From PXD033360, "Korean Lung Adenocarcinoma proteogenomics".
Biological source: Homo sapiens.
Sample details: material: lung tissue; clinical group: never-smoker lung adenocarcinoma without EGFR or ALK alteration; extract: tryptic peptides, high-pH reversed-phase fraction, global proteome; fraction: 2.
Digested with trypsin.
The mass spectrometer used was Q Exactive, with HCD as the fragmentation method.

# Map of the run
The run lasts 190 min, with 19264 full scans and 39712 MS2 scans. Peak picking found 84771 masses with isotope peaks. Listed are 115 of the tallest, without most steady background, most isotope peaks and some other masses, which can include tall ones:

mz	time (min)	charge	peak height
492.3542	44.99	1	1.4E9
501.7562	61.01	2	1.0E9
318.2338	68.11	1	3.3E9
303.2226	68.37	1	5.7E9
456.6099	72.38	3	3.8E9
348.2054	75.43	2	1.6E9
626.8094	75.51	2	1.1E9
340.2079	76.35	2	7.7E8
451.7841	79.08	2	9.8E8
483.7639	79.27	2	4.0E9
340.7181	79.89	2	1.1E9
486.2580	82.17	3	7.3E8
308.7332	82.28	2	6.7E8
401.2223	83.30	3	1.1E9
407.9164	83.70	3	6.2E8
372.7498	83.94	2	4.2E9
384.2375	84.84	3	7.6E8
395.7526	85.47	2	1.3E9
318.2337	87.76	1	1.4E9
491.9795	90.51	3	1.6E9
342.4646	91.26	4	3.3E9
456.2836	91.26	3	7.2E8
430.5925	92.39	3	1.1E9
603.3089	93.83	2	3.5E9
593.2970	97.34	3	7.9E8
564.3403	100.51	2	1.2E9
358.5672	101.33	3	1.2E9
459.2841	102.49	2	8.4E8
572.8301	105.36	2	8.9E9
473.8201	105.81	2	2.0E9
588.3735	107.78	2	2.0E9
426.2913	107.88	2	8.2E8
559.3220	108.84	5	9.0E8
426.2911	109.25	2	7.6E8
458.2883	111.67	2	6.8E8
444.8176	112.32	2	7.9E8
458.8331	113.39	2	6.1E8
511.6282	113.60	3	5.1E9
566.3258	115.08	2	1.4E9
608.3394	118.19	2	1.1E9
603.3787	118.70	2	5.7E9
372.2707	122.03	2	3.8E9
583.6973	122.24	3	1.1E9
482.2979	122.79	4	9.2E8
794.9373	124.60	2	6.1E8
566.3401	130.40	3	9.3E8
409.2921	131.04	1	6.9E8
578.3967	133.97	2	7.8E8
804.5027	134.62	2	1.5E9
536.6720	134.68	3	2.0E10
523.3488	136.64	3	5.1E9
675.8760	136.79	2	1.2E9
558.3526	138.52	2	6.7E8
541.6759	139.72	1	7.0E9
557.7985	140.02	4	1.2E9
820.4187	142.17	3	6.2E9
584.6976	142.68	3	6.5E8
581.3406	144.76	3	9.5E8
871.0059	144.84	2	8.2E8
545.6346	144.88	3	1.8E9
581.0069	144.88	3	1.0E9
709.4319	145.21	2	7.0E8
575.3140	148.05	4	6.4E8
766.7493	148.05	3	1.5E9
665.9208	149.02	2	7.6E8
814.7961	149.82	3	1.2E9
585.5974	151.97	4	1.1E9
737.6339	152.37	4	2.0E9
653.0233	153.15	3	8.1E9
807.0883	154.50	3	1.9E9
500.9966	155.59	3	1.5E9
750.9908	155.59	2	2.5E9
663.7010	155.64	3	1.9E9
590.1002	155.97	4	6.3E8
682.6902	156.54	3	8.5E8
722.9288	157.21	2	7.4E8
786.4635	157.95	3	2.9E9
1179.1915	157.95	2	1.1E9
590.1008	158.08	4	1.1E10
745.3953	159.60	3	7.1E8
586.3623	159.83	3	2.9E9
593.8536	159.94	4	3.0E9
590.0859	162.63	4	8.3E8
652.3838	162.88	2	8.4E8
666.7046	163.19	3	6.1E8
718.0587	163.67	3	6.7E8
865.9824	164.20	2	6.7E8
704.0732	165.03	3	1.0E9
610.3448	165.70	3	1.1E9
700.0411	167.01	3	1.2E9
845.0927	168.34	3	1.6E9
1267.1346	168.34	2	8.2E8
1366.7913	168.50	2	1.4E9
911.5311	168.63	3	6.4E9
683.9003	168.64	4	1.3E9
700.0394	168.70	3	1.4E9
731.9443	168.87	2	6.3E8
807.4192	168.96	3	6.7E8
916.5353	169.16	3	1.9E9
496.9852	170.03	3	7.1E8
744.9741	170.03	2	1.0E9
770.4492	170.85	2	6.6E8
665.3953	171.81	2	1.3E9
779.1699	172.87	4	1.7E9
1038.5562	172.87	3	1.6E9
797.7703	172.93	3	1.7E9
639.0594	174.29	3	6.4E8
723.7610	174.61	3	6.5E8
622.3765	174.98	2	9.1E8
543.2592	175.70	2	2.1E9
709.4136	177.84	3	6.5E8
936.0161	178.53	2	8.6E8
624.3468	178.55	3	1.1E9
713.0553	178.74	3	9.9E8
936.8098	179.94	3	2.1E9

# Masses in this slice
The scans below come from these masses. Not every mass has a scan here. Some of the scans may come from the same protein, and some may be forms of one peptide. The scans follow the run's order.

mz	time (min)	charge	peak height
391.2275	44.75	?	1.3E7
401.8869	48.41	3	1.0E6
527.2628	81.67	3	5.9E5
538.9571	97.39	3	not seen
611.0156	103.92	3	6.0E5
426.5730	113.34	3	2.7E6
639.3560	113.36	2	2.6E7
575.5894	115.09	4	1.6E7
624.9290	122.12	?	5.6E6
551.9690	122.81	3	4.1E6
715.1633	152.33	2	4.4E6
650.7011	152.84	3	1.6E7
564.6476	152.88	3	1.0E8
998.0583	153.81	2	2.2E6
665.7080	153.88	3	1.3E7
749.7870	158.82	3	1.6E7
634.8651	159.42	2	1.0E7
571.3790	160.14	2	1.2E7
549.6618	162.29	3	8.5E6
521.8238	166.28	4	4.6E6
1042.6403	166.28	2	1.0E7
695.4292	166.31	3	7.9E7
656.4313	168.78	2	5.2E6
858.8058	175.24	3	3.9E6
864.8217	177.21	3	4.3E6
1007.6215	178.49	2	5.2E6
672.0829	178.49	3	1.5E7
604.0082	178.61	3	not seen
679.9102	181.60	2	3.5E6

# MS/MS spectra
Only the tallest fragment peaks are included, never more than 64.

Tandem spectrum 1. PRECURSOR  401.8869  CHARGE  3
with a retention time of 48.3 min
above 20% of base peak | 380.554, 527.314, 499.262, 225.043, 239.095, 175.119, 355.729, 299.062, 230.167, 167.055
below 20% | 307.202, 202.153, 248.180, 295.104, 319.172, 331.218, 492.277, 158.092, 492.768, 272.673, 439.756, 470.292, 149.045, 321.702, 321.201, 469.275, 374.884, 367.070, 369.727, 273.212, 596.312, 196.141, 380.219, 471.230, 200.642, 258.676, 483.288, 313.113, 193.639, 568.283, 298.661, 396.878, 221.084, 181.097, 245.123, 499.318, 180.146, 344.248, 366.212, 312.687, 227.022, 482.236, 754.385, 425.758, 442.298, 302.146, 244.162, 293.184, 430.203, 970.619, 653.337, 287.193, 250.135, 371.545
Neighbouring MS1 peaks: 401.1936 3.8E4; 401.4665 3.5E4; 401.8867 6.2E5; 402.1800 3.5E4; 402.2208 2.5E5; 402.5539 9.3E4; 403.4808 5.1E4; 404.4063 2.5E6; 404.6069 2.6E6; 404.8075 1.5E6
Identified fragments: y1-17 at 158.09, y1 at 175.12, b1^2+ at 193.64, b2^2+ at 244.16, y2-17 at 245.12, b3^2+ at 272.67, y3-17 at 302.15, b4-17^2+ at 312.69, y3 at 319.17, b4^2+ at 321.20, b5^2+ at 369.73, precursor-64^3+ at 380.55, b2-17 at 470.29, y5-64 at 499.26, b3-17 at 527.31, y6-64 at 596.31, y7-64 at 653.34, y8-64 at 754.39
Best hit: [+229.1629]-RTGPPM[+15.9949]GSR - near certain, 99%

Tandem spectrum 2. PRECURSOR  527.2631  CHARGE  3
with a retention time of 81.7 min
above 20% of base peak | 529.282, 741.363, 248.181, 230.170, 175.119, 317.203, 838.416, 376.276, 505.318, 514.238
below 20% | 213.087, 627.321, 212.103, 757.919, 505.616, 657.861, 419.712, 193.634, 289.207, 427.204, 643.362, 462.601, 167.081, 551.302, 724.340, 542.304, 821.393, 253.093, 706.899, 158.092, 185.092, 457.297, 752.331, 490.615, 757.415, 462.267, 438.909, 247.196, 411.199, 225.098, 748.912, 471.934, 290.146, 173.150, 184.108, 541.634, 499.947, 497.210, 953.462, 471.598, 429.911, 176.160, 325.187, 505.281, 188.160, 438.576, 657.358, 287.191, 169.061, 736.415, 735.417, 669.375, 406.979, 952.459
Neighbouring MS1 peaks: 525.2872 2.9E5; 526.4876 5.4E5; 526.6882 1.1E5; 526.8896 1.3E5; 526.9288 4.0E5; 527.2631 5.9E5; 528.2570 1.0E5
Identified fragments: y1-17 at 158.09, y1 at 175.12, int PN-28 at 184.11, int PD-28 at 185.09, int PN at 212.10, int PD at 213.09, int SH at 225.10, cleaved tag at 230.17, int HD at 253.09, a1 at 289.21, y2 at 290.15, b1 at 317.20, int PNL at 325.19, y7-17^2+ at 411.20, y7^2+ at 419.71, y3 at 427.20, y4-17 at 497.21, y4 at 514.24, b3 at 529.28, y5 at 627.32, y6-17 at 724.34, b5 at 741.36, y7-17 at 821.39, b6 at 838.42, b7 at 952.46, b7 isotope at 953.46
Best hit: [+229.1629]-SPDPDPNLSHDR via the M+1 peak - near certain, 99%

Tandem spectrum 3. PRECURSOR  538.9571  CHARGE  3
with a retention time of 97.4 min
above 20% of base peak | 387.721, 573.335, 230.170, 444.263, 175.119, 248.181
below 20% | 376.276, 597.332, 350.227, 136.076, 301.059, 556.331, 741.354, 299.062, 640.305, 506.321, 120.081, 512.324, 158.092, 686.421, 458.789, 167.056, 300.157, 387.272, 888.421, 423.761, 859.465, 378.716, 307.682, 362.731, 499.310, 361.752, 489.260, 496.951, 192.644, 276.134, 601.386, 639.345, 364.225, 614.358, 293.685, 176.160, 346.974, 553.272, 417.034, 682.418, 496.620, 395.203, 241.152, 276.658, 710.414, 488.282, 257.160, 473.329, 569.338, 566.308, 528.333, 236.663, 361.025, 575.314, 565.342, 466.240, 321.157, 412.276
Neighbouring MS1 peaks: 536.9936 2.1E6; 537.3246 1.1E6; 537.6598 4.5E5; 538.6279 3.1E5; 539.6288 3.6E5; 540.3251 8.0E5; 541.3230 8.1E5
Identified fragments: Imm-F at 120.08, Imm-Y at 136.08, y1-17 at 158.09, y1 at 175.12, cleaved tag at 230.17, b3^2+ at 307.68, y2-17 at 321.16, b4^2+ at 364.23, y3 at 395.20, y4 at 466.24, b6^2+ at 488.28, y5 at 553.27, b8-18^2+ at 566.31, b8^2+ at 575.31, b3-17 at 597.33, b3 at 614.36, b10^2+ at 639.35, y6 at 640.31, b4-17 at 710.41, y7 at 741.35, y8 at 888.42
Best hit: [+229.1629]-RNNLFTSSAGYR - near certain, 99%

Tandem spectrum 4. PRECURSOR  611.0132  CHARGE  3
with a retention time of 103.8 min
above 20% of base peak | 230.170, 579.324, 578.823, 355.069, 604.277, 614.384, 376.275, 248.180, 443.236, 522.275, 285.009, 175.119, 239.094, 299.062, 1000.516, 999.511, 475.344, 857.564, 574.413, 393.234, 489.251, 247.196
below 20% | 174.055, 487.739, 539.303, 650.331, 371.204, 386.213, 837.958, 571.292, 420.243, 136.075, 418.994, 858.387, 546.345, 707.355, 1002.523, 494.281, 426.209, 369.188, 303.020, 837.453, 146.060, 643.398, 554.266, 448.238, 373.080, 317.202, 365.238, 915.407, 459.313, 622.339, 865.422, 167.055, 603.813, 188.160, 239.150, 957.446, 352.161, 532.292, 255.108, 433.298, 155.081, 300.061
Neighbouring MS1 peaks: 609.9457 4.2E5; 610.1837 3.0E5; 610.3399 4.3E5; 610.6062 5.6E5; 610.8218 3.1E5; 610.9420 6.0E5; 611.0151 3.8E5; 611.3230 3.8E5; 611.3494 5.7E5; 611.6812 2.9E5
Identified fragments: cleaved tag at 230.17, b1 at 317.20, int RN[+0.9840]P at 369.19, int DVR at 371.20, y1 at 376.28, y2 at 475.34, b7^2+ at 487.74, b3 at 489.25, y3 at 574.41, b4 at 604.28, y9^2+ at 614.38, y6 at 857.56, b7-17 at 957.45
Best hit: [+229.1629]-SGDDVRN[+0.9840]PSVVVK[+229.1629] - very likely, 90%

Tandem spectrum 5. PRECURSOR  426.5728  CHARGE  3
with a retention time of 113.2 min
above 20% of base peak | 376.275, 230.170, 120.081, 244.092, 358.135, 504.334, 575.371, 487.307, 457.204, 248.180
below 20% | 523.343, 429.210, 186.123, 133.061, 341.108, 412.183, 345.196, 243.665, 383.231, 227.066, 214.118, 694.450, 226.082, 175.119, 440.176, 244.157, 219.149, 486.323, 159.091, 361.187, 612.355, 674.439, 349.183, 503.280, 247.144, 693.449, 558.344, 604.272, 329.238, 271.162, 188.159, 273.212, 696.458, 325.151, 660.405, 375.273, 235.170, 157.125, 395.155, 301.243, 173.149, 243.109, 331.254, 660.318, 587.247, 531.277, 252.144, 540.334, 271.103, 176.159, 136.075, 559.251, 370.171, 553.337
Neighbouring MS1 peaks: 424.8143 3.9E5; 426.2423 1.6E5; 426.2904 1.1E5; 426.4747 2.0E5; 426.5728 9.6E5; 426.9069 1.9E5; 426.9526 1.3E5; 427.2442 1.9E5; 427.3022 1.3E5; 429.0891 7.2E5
Identified fragments: Imm-F at 120.08, int NV-28 at 186.12, int NV at 214.12, int VF-28 at 219.15, b2-18 at 226.08, b2-17 at 227.07, cleaved tag at 230.17, int QN at 243.11, b2 at 244.09, y2-17^2+ at 244.16, int VF at 247.14, b3-17 at 341.11, b3 at 358.14, int NVF at 361.19, y1 at 376.28, a4 at 429.21, b4-17 at 440.18, b4 at 457.20, y2-18 at 486.32, y2-17 at 487.31, y2 at 504.33, y3-17 at 558.34, y3 at 575.37, b5-17 at 587.25, b5 at 604.27, y4 at 674.44
Best hit: DQNVFVAQK[+229.1629] - near certain, 99%

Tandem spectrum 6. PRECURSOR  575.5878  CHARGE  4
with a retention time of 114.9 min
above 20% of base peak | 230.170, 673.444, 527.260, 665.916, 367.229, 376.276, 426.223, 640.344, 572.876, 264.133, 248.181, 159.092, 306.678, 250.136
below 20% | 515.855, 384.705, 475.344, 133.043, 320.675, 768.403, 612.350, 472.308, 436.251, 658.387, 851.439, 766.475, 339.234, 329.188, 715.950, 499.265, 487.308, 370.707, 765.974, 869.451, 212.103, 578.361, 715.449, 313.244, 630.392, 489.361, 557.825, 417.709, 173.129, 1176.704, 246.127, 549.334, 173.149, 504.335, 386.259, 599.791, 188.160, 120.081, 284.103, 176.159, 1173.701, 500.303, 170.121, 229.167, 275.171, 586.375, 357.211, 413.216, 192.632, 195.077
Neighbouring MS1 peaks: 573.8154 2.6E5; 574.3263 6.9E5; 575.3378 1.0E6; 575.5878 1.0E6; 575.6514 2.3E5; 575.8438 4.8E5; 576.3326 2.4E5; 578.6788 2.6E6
Identified fragments: -
Best hit: not identified

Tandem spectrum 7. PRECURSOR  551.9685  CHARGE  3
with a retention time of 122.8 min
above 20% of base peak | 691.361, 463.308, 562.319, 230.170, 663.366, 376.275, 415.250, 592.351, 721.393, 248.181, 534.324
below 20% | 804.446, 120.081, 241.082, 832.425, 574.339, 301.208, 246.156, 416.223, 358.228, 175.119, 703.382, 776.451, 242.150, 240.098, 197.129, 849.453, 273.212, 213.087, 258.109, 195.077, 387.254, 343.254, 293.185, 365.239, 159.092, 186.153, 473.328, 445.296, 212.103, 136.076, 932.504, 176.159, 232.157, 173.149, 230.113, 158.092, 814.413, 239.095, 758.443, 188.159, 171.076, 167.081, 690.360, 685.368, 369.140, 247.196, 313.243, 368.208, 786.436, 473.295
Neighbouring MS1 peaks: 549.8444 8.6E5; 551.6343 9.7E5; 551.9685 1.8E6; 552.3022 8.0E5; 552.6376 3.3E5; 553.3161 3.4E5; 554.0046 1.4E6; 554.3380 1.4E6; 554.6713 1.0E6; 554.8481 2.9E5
Identified fragments: Imm-F at 120.08, int QE-28 at 230.11, cleaved tag at 230.17, y2^2+ at 232.16, int QE-18 at 240.10, int IQ at 242.15, int QE at 258.11, a1 at 273.21, b1 at 301.21, b2 at 358.23, y1 at 376.28, a3 at 387.25, b3 at 415.25, y5-18^2+ at 416.22, y2-18 at 445.30, y2 at 463.31, a4 at 534.32, b4 at 562.32, y3-18 at 574.34, y3 at 592.35, a5 at 663.37, b5 at 691.36, y4-18 at 703.38, y4 at 721.39, a6 at 776.45, b6-18 at 786.44, b6 at 804.45, y5-17 at 832.43, y5 at 849.45, b7 at 932.50
Best hit: [+229.1629]-AGGFEIQEESK[+229.1629] via the M+1 peak - near certain, 99%

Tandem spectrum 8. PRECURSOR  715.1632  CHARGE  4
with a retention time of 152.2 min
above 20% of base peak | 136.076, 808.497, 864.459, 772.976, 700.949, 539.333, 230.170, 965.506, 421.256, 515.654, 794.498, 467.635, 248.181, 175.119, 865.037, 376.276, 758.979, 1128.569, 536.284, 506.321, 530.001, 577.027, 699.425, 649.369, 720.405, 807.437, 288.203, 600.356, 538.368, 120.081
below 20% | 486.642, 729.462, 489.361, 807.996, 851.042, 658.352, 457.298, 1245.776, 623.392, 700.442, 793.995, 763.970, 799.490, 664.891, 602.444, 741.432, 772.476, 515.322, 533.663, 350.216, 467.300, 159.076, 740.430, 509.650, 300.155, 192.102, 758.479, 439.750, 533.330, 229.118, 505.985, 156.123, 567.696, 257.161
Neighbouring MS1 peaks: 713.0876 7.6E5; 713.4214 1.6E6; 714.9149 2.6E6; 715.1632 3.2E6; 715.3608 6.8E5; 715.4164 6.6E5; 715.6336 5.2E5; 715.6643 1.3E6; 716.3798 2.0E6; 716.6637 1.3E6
Identified fragments: Imm-F at 120.08, Imm-Y at 136.08, int SA at 159.08, y1 at 175.12, int LD at 229.12, cleaved tag at 230.17, y2-17 at 257.16, int ALD at 300.16, y3 at 421.26, b6^3+ at 467.64, b7^3+ at 486.64, b8^3+ at 515.65, y4 at 536.28, b3^2+ at 538.37, b9^3+ at 539.33, b10^3+ at 577.03, y5 at 649.37, b6^2+ at 700.95, y6 at 720.41, b7^2+ at 729.46, b8-18^2+ at 763.97, b8^2+ at 772.98, b9-18^2+ at 799.49, y7 at 807.44, b9^2+ at 808.50, y8 at 864.46, b10^2+ at 865.04, y9 at 965.51, y10 at 1128.57
Best hit: [+229.1629]-K[+229.1629]MK[+229.1629]PLDGSALYTGSALDFVR via the M+1 peak - near certain, 99%

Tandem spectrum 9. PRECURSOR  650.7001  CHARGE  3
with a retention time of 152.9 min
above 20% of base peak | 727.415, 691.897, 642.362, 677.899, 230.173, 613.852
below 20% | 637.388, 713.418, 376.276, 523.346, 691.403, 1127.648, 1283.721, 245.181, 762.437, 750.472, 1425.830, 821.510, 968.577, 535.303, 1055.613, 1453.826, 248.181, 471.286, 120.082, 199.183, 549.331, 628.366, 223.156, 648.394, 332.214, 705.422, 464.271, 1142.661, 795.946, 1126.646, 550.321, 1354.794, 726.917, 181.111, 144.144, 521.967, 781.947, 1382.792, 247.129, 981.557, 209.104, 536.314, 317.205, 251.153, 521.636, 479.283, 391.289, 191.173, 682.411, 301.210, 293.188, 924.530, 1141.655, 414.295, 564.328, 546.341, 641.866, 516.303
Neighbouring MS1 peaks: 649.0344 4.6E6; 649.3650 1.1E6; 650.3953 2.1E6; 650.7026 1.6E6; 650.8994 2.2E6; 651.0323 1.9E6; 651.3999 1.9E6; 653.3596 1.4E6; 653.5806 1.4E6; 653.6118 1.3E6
Identified fragments: int AH-28 at 181.11, int AH at 209.10, int HI-28 at 223.16, cleaved tag at 230.17, y2 at 247.13, int HI at 251.15, b1 at 301.21, b2 at 414.30, b6^2+ at 471.29, b8^2+ at 549.33, b9^2+ at 613.85, b10^2+ at 642.36, b4-17 at 682.41, b11^2+ at 691.90, b12^2+ at 727.42, b13^2+ at 795.95, b6-17 at 924.53, b7-17 at 981.56, b10 at 1283.72, a11 at 1354.79, b11 at 1382.79, a12 at 1425.83, b12 at 1453.83
Best hit: [+229.1629]-ALERLEGVEGVAHIID - near certain, 99%

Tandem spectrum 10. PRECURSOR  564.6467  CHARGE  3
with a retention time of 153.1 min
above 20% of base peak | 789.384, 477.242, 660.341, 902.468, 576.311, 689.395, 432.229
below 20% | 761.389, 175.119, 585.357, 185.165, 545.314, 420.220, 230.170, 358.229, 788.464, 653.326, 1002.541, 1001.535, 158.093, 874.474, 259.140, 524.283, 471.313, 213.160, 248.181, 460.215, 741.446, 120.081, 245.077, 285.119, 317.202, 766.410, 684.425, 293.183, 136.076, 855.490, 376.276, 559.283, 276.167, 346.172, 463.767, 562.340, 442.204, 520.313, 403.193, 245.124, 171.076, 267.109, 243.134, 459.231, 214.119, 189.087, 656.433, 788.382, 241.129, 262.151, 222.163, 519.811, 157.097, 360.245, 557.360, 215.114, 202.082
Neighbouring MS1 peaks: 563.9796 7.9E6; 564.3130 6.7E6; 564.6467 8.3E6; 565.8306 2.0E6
Identified fragments: Imm-Y at 136.08, y1-17 at 158.09, y1 at 175.12, cleaved tag at 230.17, y2-17 at 245.12, y2 at 262.15, b1 at 358.23, b2 at 471.31, y4 at 524.28, a3 at 557.36, b3 at 585.36, y5 at 653.33, a4 at 656.43, b4 at 684.43, b5 at 741.45, y6 at 766.41, b6 at 855.49
Best hit: [+229.1629]-QINVGNALEYVSR - very likely, 90%

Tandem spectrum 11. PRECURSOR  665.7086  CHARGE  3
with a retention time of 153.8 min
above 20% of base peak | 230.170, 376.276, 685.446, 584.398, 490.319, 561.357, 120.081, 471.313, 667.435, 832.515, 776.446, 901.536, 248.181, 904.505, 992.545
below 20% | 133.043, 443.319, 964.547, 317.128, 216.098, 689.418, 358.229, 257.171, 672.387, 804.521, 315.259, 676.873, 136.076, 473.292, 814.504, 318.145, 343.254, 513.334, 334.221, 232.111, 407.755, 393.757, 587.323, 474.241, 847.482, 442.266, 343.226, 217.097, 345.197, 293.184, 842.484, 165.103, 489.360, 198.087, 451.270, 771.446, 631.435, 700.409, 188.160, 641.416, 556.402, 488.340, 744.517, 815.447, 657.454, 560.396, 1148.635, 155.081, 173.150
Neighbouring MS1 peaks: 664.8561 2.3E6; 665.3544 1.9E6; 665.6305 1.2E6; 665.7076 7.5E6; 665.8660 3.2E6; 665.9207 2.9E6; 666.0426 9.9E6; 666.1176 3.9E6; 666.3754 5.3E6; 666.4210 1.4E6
Identified fragments: Imm-F at 120.08, Imm-C(cam) at 133.04, int SQ-18 at 198.09, int SQ at 216.10, cleaved tag at 230.17, int C[+57.0215]VG at 317.13, b2 at 358.23, y1 at 376.28, a3 at 443.32, b3 at 471.31, y2-17 at 473.29, y2 at 490.32, a4 at 556.40, y3 at 561.36, b4 at 584.40, a5 at 657.45, b5-18 at 667.44, y4-17 at 672.39, b5 at 685.45, y4 at 689.42, y5 at 776.45, a6 at 804.52, b6-18 at 814.50, b6 at 832.52, y6 at 847.48, y7 at 904.51, a7 at 964.55, b7 at 992.55, b9 at 1148.64
Best hit: [+229.1629]-AGILTFC[+57.0215]VGASQANK[+229.1629] - near certain, 99%

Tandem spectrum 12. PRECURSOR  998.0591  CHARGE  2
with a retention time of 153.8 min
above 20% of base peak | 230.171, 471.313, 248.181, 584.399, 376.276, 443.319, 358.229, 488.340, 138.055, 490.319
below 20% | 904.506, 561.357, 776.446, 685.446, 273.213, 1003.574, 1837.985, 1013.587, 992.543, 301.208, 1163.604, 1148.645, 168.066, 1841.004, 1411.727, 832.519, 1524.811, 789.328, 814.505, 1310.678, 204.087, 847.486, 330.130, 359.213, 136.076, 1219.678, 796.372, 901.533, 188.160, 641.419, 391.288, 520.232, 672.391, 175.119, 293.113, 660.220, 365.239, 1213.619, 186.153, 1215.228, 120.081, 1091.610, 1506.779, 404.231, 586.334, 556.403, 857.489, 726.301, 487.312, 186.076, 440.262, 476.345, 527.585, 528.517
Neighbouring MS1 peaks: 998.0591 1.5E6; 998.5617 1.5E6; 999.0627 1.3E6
Same neutral mass as scan 11, at another charge and at about the same time. Recurring here: that scan's b7, b9, y1, y2, y3, y5, y6 and y7.
Identified fragments: Imm-F at 120.08, cleaved tag at 230.17, a1 at 273.21, b1 at 301.21, b2 at 358.23, y1 at 376.28, a3 at 443.32, b3 at 471.31, y2 at 490.32, a4 at 556.40, y3 at 561.36, b4 at 584.40, y4-17 at 672.39, b5 at 685.45, y5 at 776.45, b6-18 at 814.51, b6 at 832.52, y6 at 847.49, y7 at 904.51, b7 at 992.54, y8 at 1003.57, b8 at 1091.61, b9 at 1148.65, y9 at 1163.60, b10 at 1219.68, y10 at 1310.68, y11 at 1411.73, y12 at 1524.81
Best hit: [+229.1629]-AGILTFC[+57.0215]VGASQANK[+229.1629] - near certain, 99%

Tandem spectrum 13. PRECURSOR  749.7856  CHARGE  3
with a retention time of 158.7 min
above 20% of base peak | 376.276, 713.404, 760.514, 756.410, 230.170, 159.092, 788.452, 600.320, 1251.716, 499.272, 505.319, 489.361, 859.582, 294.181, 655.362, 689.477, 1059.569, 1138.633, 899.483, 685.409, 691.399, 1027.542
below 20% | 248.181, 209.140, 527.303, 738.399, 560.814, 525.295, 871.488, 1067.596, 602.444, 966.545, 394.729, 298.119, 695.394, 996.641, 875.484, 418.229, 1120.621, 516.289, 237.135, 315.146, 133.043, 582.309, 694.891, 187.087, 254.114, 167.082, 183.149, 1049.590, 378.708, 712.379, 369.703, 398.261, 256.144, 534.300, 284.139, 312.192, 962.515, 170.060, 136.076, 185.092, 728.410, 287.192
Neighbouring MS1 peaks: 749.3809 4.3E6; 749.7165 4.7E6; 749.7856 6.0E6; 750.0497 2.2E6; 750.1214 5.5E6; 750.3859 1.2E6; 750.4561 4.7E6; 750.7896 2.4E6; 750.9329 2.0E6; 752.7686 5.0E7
Identified fragments: cleaved tag at 230.17, int TPL-18 at 294.18, int TPL at 312.19, y1 at 376.28, b2 at 398.26, y2 at 489.36, b3 at 527.30, y3 at 602.44, b4 at 655.36, y4 at 689.48, b11^2+ at 694.89, b11^2+ isotope at 695.39, a5 at 728.41, b5-18 at 738.40, b5 at 756.41, y5 at 760.51, y6 at 859.58, b15-17^2+ at 871.49, b7 at 966.55, y7 at 996.64, b8-18 at 1049.59, b8 at 1067.60, b9-18 at 1120.62, b9 at 1138.63, b10 at 1251.72
Best hit: [+229.1629]-PAEQTPLTALHVASLIK[+229.1629] - near certain, 99%

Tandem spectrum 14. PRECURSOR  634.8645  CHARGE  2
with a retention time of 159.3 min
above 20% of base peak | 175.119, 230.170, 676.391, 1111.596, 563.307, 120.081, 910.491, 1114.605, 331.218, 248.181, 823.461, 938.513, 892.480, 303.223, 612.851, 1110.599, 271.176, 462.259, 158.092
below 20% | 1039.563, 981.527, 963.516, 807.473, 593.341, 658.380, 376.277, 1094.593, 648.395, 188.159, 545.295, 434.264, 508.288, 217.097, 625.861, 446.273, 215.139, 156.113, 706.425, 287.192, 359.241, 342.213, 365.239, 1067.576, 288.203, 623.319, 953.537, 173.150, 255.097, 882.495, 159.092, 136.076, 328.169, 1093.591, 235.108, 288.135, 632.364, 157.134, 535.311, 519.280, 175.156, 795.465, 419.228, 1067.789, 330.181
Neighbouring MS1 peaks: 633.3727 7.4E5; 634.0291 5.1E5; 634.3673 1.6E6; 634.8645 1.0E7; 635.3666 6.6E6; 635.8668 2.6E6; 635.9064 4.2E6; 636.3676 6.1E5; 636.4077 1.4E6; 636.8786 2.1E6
Identified fragments: Imm-F at 120.08, y1-17 at 158.09, y1 at 175.12, int TL at 215.14, int FS-18 at 217.10, cleaved tag at 230.17, int FS at 235.11, y2-17 at 271.18, y2 at 288.20, a1 at 303.22, b1 at 331.22, y3-17 at 342.21, y3 at 359.24, int LFSA at 419.23, a2 at 434.26, y4 at 446.27, b2 at 462.26, a3 at 535.31, b3-18 at 545.30, b3 at 563.31, y5 at 593.34, precursor-18^2+ at 625.86, a4 at 648.40, b4-18 at 658.38, b4 at 676.39, y6 at 706.43, a5 at 795.47, y7 at 807.47, b5 at 823.46, a6 at 882.50, b6-18 at 892.48, b6 at 910.49, y8 at 938.51, a7 at 953.54, b7-18 at 963.52, b7 at 981.53
Best hit: [+229.1629]-TMTLFSALR - near certain, 99%

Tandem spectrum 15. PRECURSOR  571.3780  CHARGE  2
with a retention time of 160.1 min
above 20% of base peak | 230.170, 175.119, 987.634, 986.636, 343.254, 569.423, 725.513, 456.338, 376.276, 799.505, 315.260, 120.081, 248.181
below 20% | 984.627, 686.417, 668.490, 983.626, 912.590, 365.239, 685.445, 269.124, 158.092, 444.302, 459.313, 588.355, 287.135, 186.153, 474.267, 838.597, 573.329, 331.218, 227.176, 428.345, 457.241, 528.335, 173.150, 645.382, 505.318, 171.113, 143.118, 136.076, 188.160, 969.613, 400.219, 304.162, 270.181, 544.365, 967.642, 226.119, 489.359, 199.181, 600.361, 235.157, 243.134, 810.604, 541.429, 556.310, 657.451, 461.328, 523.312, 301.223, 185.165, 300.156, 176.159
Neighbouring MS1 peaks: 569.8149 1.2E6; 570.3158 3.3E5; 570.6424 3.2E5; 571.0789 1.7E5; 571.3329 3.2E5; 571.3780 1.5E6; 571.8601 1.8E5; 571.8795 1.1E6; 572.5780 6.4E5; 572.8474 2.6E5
Identified fragments: int GL-28 at 143.12, y1-17 at 158.09, int GL at 171.11, y1 at 175.12, int IL-28 at 199.18, int IL at 227.18, cleaved tag at 230.17, int LE at 243.13, int LVG at 270.18, y2-17 at 287.14, int GLE at 300.16, y2 at 304.16, a1 at 315.26, b1 at 343.25, y3-17 at 400.22, a2 at 428.35, b2 at 456.34, y4-17 at 457.24, y4 at 474.27, a3 at 541.43, y5-17 at 556.31, b3 at 569.42, b4 at 668.49, y6 at 686.42, b5 at 725.51, y7 at 799.51, a6 at 810.60, b6 at 838.60, b7 at 967.64
Best hit: [+229.1629]-LILVGLER - near certain, 99%

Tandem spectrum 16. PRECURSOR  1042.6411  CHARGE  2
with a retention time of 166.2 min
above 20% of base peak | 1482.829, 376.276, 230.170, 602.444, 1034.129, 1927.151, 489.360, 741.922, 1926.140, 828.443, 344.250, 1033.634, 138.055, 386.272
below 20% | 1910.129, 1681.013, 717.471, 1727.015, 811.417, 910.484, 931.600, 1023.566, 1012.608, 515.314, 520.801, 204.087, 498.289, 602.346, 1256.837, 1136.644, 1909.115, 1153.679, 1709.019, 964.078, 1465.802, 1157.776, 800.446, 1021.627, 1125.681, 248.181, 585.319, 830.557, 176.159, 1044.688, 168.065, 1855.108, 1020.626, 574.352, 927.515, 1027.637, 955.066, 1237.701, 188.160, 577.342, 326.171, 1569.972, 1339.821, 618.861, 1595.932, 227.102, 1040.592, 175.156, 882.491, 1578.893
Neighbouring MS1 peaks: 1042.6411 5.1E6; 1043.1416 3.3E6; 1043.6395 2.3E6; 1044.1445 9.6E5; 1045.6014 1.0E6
Identified fragments: int PE at 227.10, cleaved tag at 230.17, int PEV at 326.17, y1 at 376.28, b1 at 386.27, y2 at 489.36, b2-17 at 498.29, b2 at 515.31, b7^2+ at 520.80, a3 at 574.35, b8^2+ at 577.34, b3-17 at 585.32, b3 at 602.35, y3 at 602.44, b9-18^2+ at 618.86, y4 at 717.47, b11^2+ at 741.92, a5 at 800.45, b5-17 at 811.42, b5 at 828.44, y5 at 830.56, b6-17 at 910.48, b6 at 927.52, y6 at 931.60, b7-17 at 1023.57, precursor-18^2+ at 1033.63, precursor-17^2+ at 1034.13, b7 at 1040.59, y7 at 1044.69, a8 at 1125.68, b8-17 at 1136.64, b8 at 1153.68, y8 at 1157.78, b9-17 at 1237.70, y9 at 1256.84, b11-17 at 1465.80, b11 at 1482.83, y12 at 1569.97, b12-17 at 1578.89, b12 at 1595.93, y13-18 at 1681.01, b13 at 1709.02
Best hit: [+229.1629]-RESPEVLLTLDILK[+229.1629] - near certain, 99%

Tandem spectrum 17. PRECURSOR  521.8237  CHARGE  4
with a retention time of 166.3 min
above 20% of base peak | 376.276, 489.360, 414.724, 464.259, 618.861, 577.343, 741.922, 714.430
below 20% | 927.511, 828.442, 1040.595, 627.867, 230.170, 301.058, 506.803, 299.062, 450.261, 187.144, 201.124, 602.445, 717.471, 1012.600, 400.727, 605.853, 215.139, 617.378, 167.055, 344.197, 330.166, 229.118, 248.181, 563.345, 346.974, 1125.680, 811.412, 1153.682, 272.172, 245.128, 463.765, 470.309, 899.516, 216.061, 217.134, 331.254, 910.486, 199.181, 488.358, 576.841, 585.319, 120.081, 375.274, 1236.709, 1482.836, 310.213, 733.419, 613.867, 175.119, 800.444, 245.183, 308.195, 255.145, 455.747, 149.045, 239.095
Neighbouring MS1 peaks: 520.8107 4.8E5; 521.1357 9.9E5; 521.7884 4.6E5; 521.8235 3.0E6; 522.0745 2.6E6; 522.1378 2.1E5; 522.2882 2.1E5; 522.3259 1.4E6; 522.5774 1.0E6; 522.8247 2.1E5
The same neutral mass as scan 16, in a different charge state and at about the same time. Shared peaks include that scan's b8, b8^2+, b11, b11^2+, y1, y2, y3 and y4.
Identified fragments: int LT-28 at 187.14, int EV-28 at 201.12, int LT at 215.14, int EV at 229.12, cleaved tag at 230.17, y2^2+ at 245.18, int TLD at 330.17, y1 at 376.28, b5^2+ at 414.72, b6-17^2+ at 455.75, b6^2+ at 464.26, y2 at 489.36, b8^2+ at 577.34, b3-17 at 585.32, y3 at 602.45, b9-18^2+ at 618.86, b9^2+ at 627.87, y4 at 717.47, b11^2+ at 741.92, a5 at 800.44, b5-17 at 811.41, b5 at 828.44, a6 at 899.52, b6-17 at 910.49, b6 at 927.51, a7 at 1012.60, b7 at 1040.60, a8 at 1125.68, b8 at 1153.68, b9-18 at 1236.71, b11 at 1482.84
Best hit: [+229.1629]-RESPEVLLTLDILK[+229.1629] - near certain, 99%

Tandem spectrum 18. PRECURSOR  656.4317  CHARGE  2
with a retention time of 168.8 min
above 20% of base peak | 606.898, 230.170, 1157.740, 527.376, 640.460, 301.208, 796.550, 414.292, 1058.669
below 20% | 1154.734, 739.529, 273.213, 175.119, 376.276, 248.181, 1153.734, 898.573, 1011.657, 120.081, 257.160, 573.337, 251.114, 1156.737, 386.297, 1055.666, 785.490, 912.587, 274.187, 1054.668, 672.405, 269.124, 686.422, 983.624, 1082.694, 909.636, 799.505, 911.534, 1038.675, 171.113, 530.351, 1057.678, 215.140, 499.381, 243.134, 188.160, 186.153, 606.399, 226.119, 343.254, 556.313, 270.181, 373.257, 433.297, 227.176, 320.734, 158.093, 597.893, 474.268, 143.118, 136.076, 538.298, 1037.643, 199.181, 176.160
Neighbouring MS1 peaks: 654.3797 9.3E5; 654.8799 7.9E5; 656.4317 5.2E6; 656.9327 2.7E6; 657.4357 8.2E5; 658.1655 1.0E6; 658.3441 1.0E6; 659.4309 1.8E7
Identified fragments: int GL-28 at 143.12, int GL at 171.11, int LI-28 at 199.18, int LE-28 at 215.14, int LI at 227.18, cleaved tag at 230.17, int LE at 243.13, y2-17 at 257.16, int LVG at 270.18, a1 at 273.21, y2 at 274.19, b1 at 301.21, a2 at 386.30, b2 at 414.29, a3 at 499.38, b3 at 527.38, y5-17 at 556.31, y5 at 573.34, b9^2+ at 597.89, b4 at 640.46, y6 at 672.41, b5 at 739.53, y7 at 785.49, b6 at 796.55, y8 at 898.57, b7 at 909.64, y9 at 1011.66, b8 at 1038.68
Best hit: [+229.1629]-ALILVGLERV - near certain, 99%

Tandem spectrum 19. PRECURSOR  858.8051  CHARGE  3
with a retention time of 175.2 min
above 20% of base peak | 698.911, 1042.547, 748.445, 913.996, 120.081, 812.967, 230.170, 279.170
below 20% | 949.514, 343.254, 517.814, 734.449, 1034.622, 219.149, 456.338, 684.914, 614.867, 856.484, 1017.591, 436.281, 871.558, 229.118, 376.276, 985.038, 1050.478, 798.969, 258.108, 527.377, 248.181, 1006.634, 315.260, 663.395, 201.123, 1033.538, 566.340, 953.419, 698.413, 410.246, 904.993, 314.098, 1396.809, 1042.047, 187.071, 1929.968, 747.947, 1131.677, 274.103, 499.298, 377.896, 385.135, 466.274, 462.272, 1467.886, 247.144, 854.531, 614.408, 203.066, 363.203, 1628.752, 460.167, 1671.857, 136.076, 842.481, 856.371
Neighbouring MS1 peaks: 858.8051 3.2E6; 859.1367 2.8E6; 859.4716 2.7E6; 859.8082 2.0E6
Identified fragments: Imm-F at 120.08, Imm-Y at 136.08, int DA at 187.07, int VE-28 at 201.12, int SD at 203.07, int VF-28 at 219.15, int VE at 229.12, cleaved tag at 230.17, int VF at 247.14, int DAA at 258.11, int SDA at 274.10, y2 at 279.17, a1 at 315.26, b1 at 343.25, int PPPA at 363.20, b6^2+ at 436.28, b2 at 456.34, int PPPAV at 462.27, b7^2+ at 517.81, b3 at 527.38, b8^2+ at 566.34, b4 at 614.41, b9^2+ at 614.87, b10^2+ at 663.40, b11^2+ at 698.91, b12^2+ at 748.45, b13^2+ at 812.97, b6-17 at 854.53, b14^2+ at 856.48, b6 at 871.56, b15-18^2+ at 904.99, b15^2+ at 914.00, b16^2+ at 949.51, b17^2+ at 985.04, b7-17 at 1017.59, b18-18^2+ at 1033.54, b7 at 1034.62, b18^2+ at 1042.55, b8 at 1131.68, b11 at 1396.81
Best hit: [+229.1629]-LLASTRYPPPAVESDAADIVFL - near certain, 99%

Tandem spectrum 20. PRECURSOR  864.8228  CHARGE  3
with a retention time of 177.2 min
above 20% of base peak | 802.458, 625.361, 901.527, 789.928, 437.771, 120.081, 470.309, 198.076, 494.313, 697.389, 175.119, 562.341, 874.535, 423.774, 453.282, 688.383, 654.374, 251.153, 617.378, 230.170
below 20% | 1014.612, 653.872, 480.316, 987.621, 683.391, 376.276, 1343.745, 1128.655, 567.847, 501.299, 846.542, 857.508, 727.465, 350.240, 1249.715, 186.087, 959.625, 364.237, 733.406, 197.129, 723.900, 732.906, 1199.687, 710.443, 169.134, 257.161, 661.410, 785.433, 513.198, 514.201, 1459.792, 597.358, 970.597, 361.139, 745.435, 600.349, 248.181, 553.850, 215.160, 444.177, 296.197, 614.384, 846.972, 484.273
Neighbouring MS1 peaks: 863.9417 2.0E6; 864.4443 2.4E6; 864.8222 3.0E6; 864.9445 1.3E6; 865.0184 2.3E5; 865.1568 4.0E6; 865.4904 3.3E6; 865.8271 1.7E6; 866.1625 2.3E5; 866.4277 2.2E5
Identified fragments: Imm-F at 120.08, int PV-28 at 169.13, y1 at 175.12, int AN at 186.09, int PV at 197.13, cleaved tag at 230.17, b2^2+ at 251.15, y2-17 at 257.16, int PVV at 296.20, b4^2+ at 364.24, b5^2+ at 437.77, y4-17 at 453.28, y4 at 470.31, b2-17 at 484.27, b6^2+ at 494.31, b2 at 501.30, b7^2+ at 567.85, b3-17 at 597.36, y11^2+ at 600.35, b3 at 614.38, y5 at 617.38, b8^2+ at 625.36, b9^2+ at 653.87, b9^2+ isotope at 654.37, b10-18^2+ at 688.38, b10^2+ at 697.39, b4-17 at 710.44, b11-18^2+ at 723.90, b4 at 727.47, b11^2+ at 732.91, b11^2+ isotope at 733.41, y6 at 745.44, y7-17 at 785.43, b12^2+ at 789.93, y7 at 802.46, a5 at 846.54, b5-17 at 857.51, b5 at 874.54, y8 at 901.53, a6 at 959.63, b6-17 at 970.60, b6 at 987.62, y9 at 1014.61, y10 at 1128.66, y11 at 1199.69, b8 at 1249.72, y13 at 1343.75
Best hit: [+229.1629]-RDILFLFDGSANLVGQFPVVR - near certain, 99%

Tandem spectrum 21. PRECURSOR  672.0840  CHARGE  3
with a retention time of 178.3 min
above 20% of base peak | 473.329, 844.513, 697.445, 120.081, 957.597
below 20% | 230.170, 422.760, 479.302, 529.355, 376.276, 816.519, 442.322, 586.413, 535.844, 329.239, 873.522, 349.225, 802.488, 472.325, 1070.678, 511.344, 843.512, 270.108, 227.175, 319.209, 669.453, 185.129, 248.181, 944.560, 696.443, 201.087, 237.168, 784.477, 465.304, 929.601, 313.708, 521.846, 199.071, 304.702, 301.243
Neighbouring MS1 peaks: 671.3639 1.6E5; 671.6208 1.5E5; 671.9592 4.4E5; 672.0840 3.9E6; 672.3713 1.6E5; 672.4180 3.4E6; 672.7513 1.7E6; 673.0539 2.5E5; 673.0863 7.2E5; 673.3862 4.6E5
Identified fragments: Imm-F at 120.08, int LA at 185.13, int AE at 201.09, int IL at 227.18, cleaved tag at 230.17, y2^2+ at 237.17, a1 at 301.24, b1 at 329.24, y1 at 376.28, b2 at 442.32, y2 at 473.33, b3-18 at 511.34, b3 at 529.36, y3 at 586.41, a5 at 669.45, b5 at 697.45, y5-18 at 784.48, y5 at 802.49, a6 at 816.52, y14^2+ at 843.51, b6 at 844.51, y6 at 873.52, a7 at 929.60, y7 at 944.56, b7 at 957.60, b8 at 1070.68
Best hit: [+229.1629]-VLSPAFILAAESLPK[+229.1629] - near certain, 99%

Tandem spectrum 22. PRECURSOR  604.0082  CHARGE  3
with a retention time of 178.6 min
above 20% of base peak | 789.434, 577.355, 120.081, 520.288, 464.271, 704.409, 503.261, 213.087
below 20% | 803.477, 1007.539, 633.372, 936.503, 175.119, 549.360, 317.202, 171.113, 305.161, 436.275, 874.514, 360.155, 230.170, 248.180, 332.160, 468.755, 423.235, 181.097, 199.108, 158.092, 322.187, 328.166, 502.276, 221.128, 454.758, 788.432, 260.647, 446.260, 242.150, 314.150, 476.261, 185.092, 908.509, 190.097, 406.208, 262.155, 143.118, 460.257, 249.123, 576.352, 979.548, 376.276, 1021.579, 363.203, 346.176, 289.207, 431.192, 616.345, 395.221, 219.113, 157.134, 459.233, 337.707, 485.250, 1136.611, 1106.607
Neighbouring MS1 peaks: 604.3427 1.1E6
Identified fragments: Imm-F at 120.08, int AV-28 at 143.12, y1-17 at 158.09, int AV at 171.11, y1 at 175.12, int PT-18 at 181.10, int PD-28 at 185.09, int PT at 199.11, int PD at 213.09, int FA at 219.11, int TF-28 at 221.13, cleaved tag at 230.17, int AVA at 242.15, int TF at 249.12, y4^2+ at 260.65, a1 at 289.21, y2-17 at 305.16, b1 at 317.20, y2 at 322.19, int PTF-18 at 328.17, int PTF at 346.18, int PDF at 360.16, y3-17 at 406.21, y3 at 423.24, int PDFA at 431.19, a2 at 436.28, b2-18 at 446.26, b2 at 464.27, y4-18 at 502.28, y4-17 at 503.26, y4 at 520.29, a3 at 549.36, b3 at 577.36, y5-17 at 616.35, y5 at 633.37, y6 at 704.41, b5 at 789.43, y7 at 803.48, y8 at 874.51, a6 at 908.51, b6 at 936.50, a7 at 979.55, b7 at 1007.54, y9 at 1021.58, b8 at 1106.61, y10 at 1136.61
Best hit: [+229.1629]-SFIPDFAVAIPTFR - near certain, 99%

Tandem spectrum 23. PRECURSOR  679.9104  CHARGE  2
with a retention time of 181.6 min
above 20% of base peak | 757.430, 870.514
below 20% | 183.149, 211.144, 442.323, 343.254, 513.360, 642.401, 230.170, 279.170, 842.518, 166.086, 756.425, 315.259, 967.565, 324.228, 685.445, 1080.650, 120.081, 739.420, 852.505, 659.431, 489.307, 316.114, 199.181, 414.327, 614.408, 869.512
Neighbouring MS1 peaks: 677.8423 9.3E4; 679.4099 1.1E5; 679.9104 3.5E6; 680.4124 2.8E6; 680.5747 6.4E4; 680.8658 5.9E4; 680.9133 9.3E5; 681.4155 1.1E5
Identified fragments: Imm-F at 120.08, y1 at 166.09, int IP-28 at 183.15, int IP at 211.14, cleaved tag at 230.17, y2 at 279.17, a1 at 315.26, int AED at 316.11, int IPL at 324.23, b1 at 343.25, a2 at 414.33, b2 at 442.32, y4 at 489.31, b3 at 513.36, a4 at 614.41, b4 at 642.40, b5-18 at 739.42, b5 at 757.43, a6 at 842.52, b6-18 at 852.51, b6 at 870.51, b7 at 967.57, b8 at 1080.65
Best hit: [+229.1629]-LVAEDIPLLF - near certain, 99%

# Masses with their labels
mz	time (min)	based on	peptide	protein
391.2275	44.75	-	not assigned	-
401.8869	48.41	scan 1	[+229.1629]-RTGPPM[+15.9949]GSR	EIF4H
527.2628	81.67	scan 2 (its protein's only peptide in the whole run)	[+229.1629]-SPDPDPNLSHDR via the M+1 peak	SYNPO2 (rests on one peptide)
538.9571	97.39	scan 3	[+229.1629]-RNNLFTSSAGYR	COL6A3
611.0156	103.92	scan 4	[+229.1629]-SGDDVRN[+0.9840]PSVVVK[+229.1629]	COL6A3
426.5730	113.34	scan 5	DQNVFVAQK[+229.1629]	COL6A3
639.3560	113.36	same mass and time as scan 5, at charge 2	DQNVFVAQK[+229.1629]	COL6A3
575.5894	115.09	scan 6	not assigned	-
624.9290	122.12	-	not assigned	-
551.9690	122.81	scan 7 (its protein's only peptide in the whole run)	[+229.1629]-AGGFEIQEESK[+229.1629] via the M+1 peak	PARP9 (rests on one peptide)
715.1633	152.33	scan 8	[+229.1629]-K[+229.1629]MK[+229.1629]PLDGSALYTGSALDFVR via the M+1 peak	COL6A3
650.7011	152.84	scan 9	[+229.1629]-ALERLEGVEGVAHIID	DYNC1H1
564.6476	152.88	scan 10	[+229.1629]-QINVGNALEYVSR	COL6A3
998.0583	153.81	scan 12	[+229.1629]-AGILTFC[+57.0215]VGASQANK[+229.1629]	COL6A3
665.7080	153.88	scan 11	[+229.1629]-AGILTFC[+57.0215]VGASQANK[+229.1629]	COL6A3
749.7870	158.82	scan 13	[+229.1629]-PAEQTPLTALHVASLIK[+229.1629]	ALDH1A1
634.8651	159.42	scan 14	[+229.1629]-TMTLFSALR	DYNC1H1
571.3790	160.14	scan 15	[+229.1629]-LILVGLER	COL6A3
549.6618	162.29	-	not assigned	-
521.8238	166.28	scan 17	[+229.1629]-RESPEVLLTLDILK[+229.1629]	DYNC1H1
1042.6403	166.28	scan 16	[+229.1629]-RESPEVLLTLDILK[+229.1629]	DYNC1H1
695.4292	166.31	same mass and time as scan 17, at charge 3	[+229.1629]-RESPEVLLTLDILK[+229.1629]	DYNC1H1
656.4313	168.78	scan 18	[+229.1629]-ALILVGLERV	COL6A3
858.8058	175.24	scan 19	[+229.1629]-LLASTRYPPPAVESDAADIVFL	COL6A3
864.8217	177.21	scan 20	[+229.1629]-RDILFLFDGSANLVGQFPVVR	COL6A3
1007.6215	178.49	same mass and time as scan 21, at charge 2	[+229.1629]-VLSPAFILAAESLPK[+229.1629]	COL6A3
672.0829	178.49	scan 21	[+229.1629]-VLSPAFILAAESLPK[+229.1629]	COL6A3
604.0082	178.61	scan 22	[+229.1629]-SFIPDFAVAIPTFR	COL6A3
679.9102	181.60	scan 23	[+229.1629]-LVAEDIPLLF	DYNC1H1

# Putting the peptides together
- Scans 3, 4, 5, 8, 10, 11, 12, 15, 18, 19, 20, 21 and 22: 12 peptides of Collagen alpha-3(VI) chain (COL6A3, P12111). These scans cover residues 514-544, 769-783, 836-856, 987-1001, 1144-1156, 1179-1192, 1309-1321, 1419-1440, 1848-1856 and 1976-1985 of its 3177 residues.
- Scans 9, 14, 16, 17 and 23: 4 peptides of Cytoplasmic dynein 1 heavy chain 1 (DYNC1H1, Q14204). These scans cover residues 292-305, 2149-2158, 2240-2255 and 2602-2610 of its 4646 residues.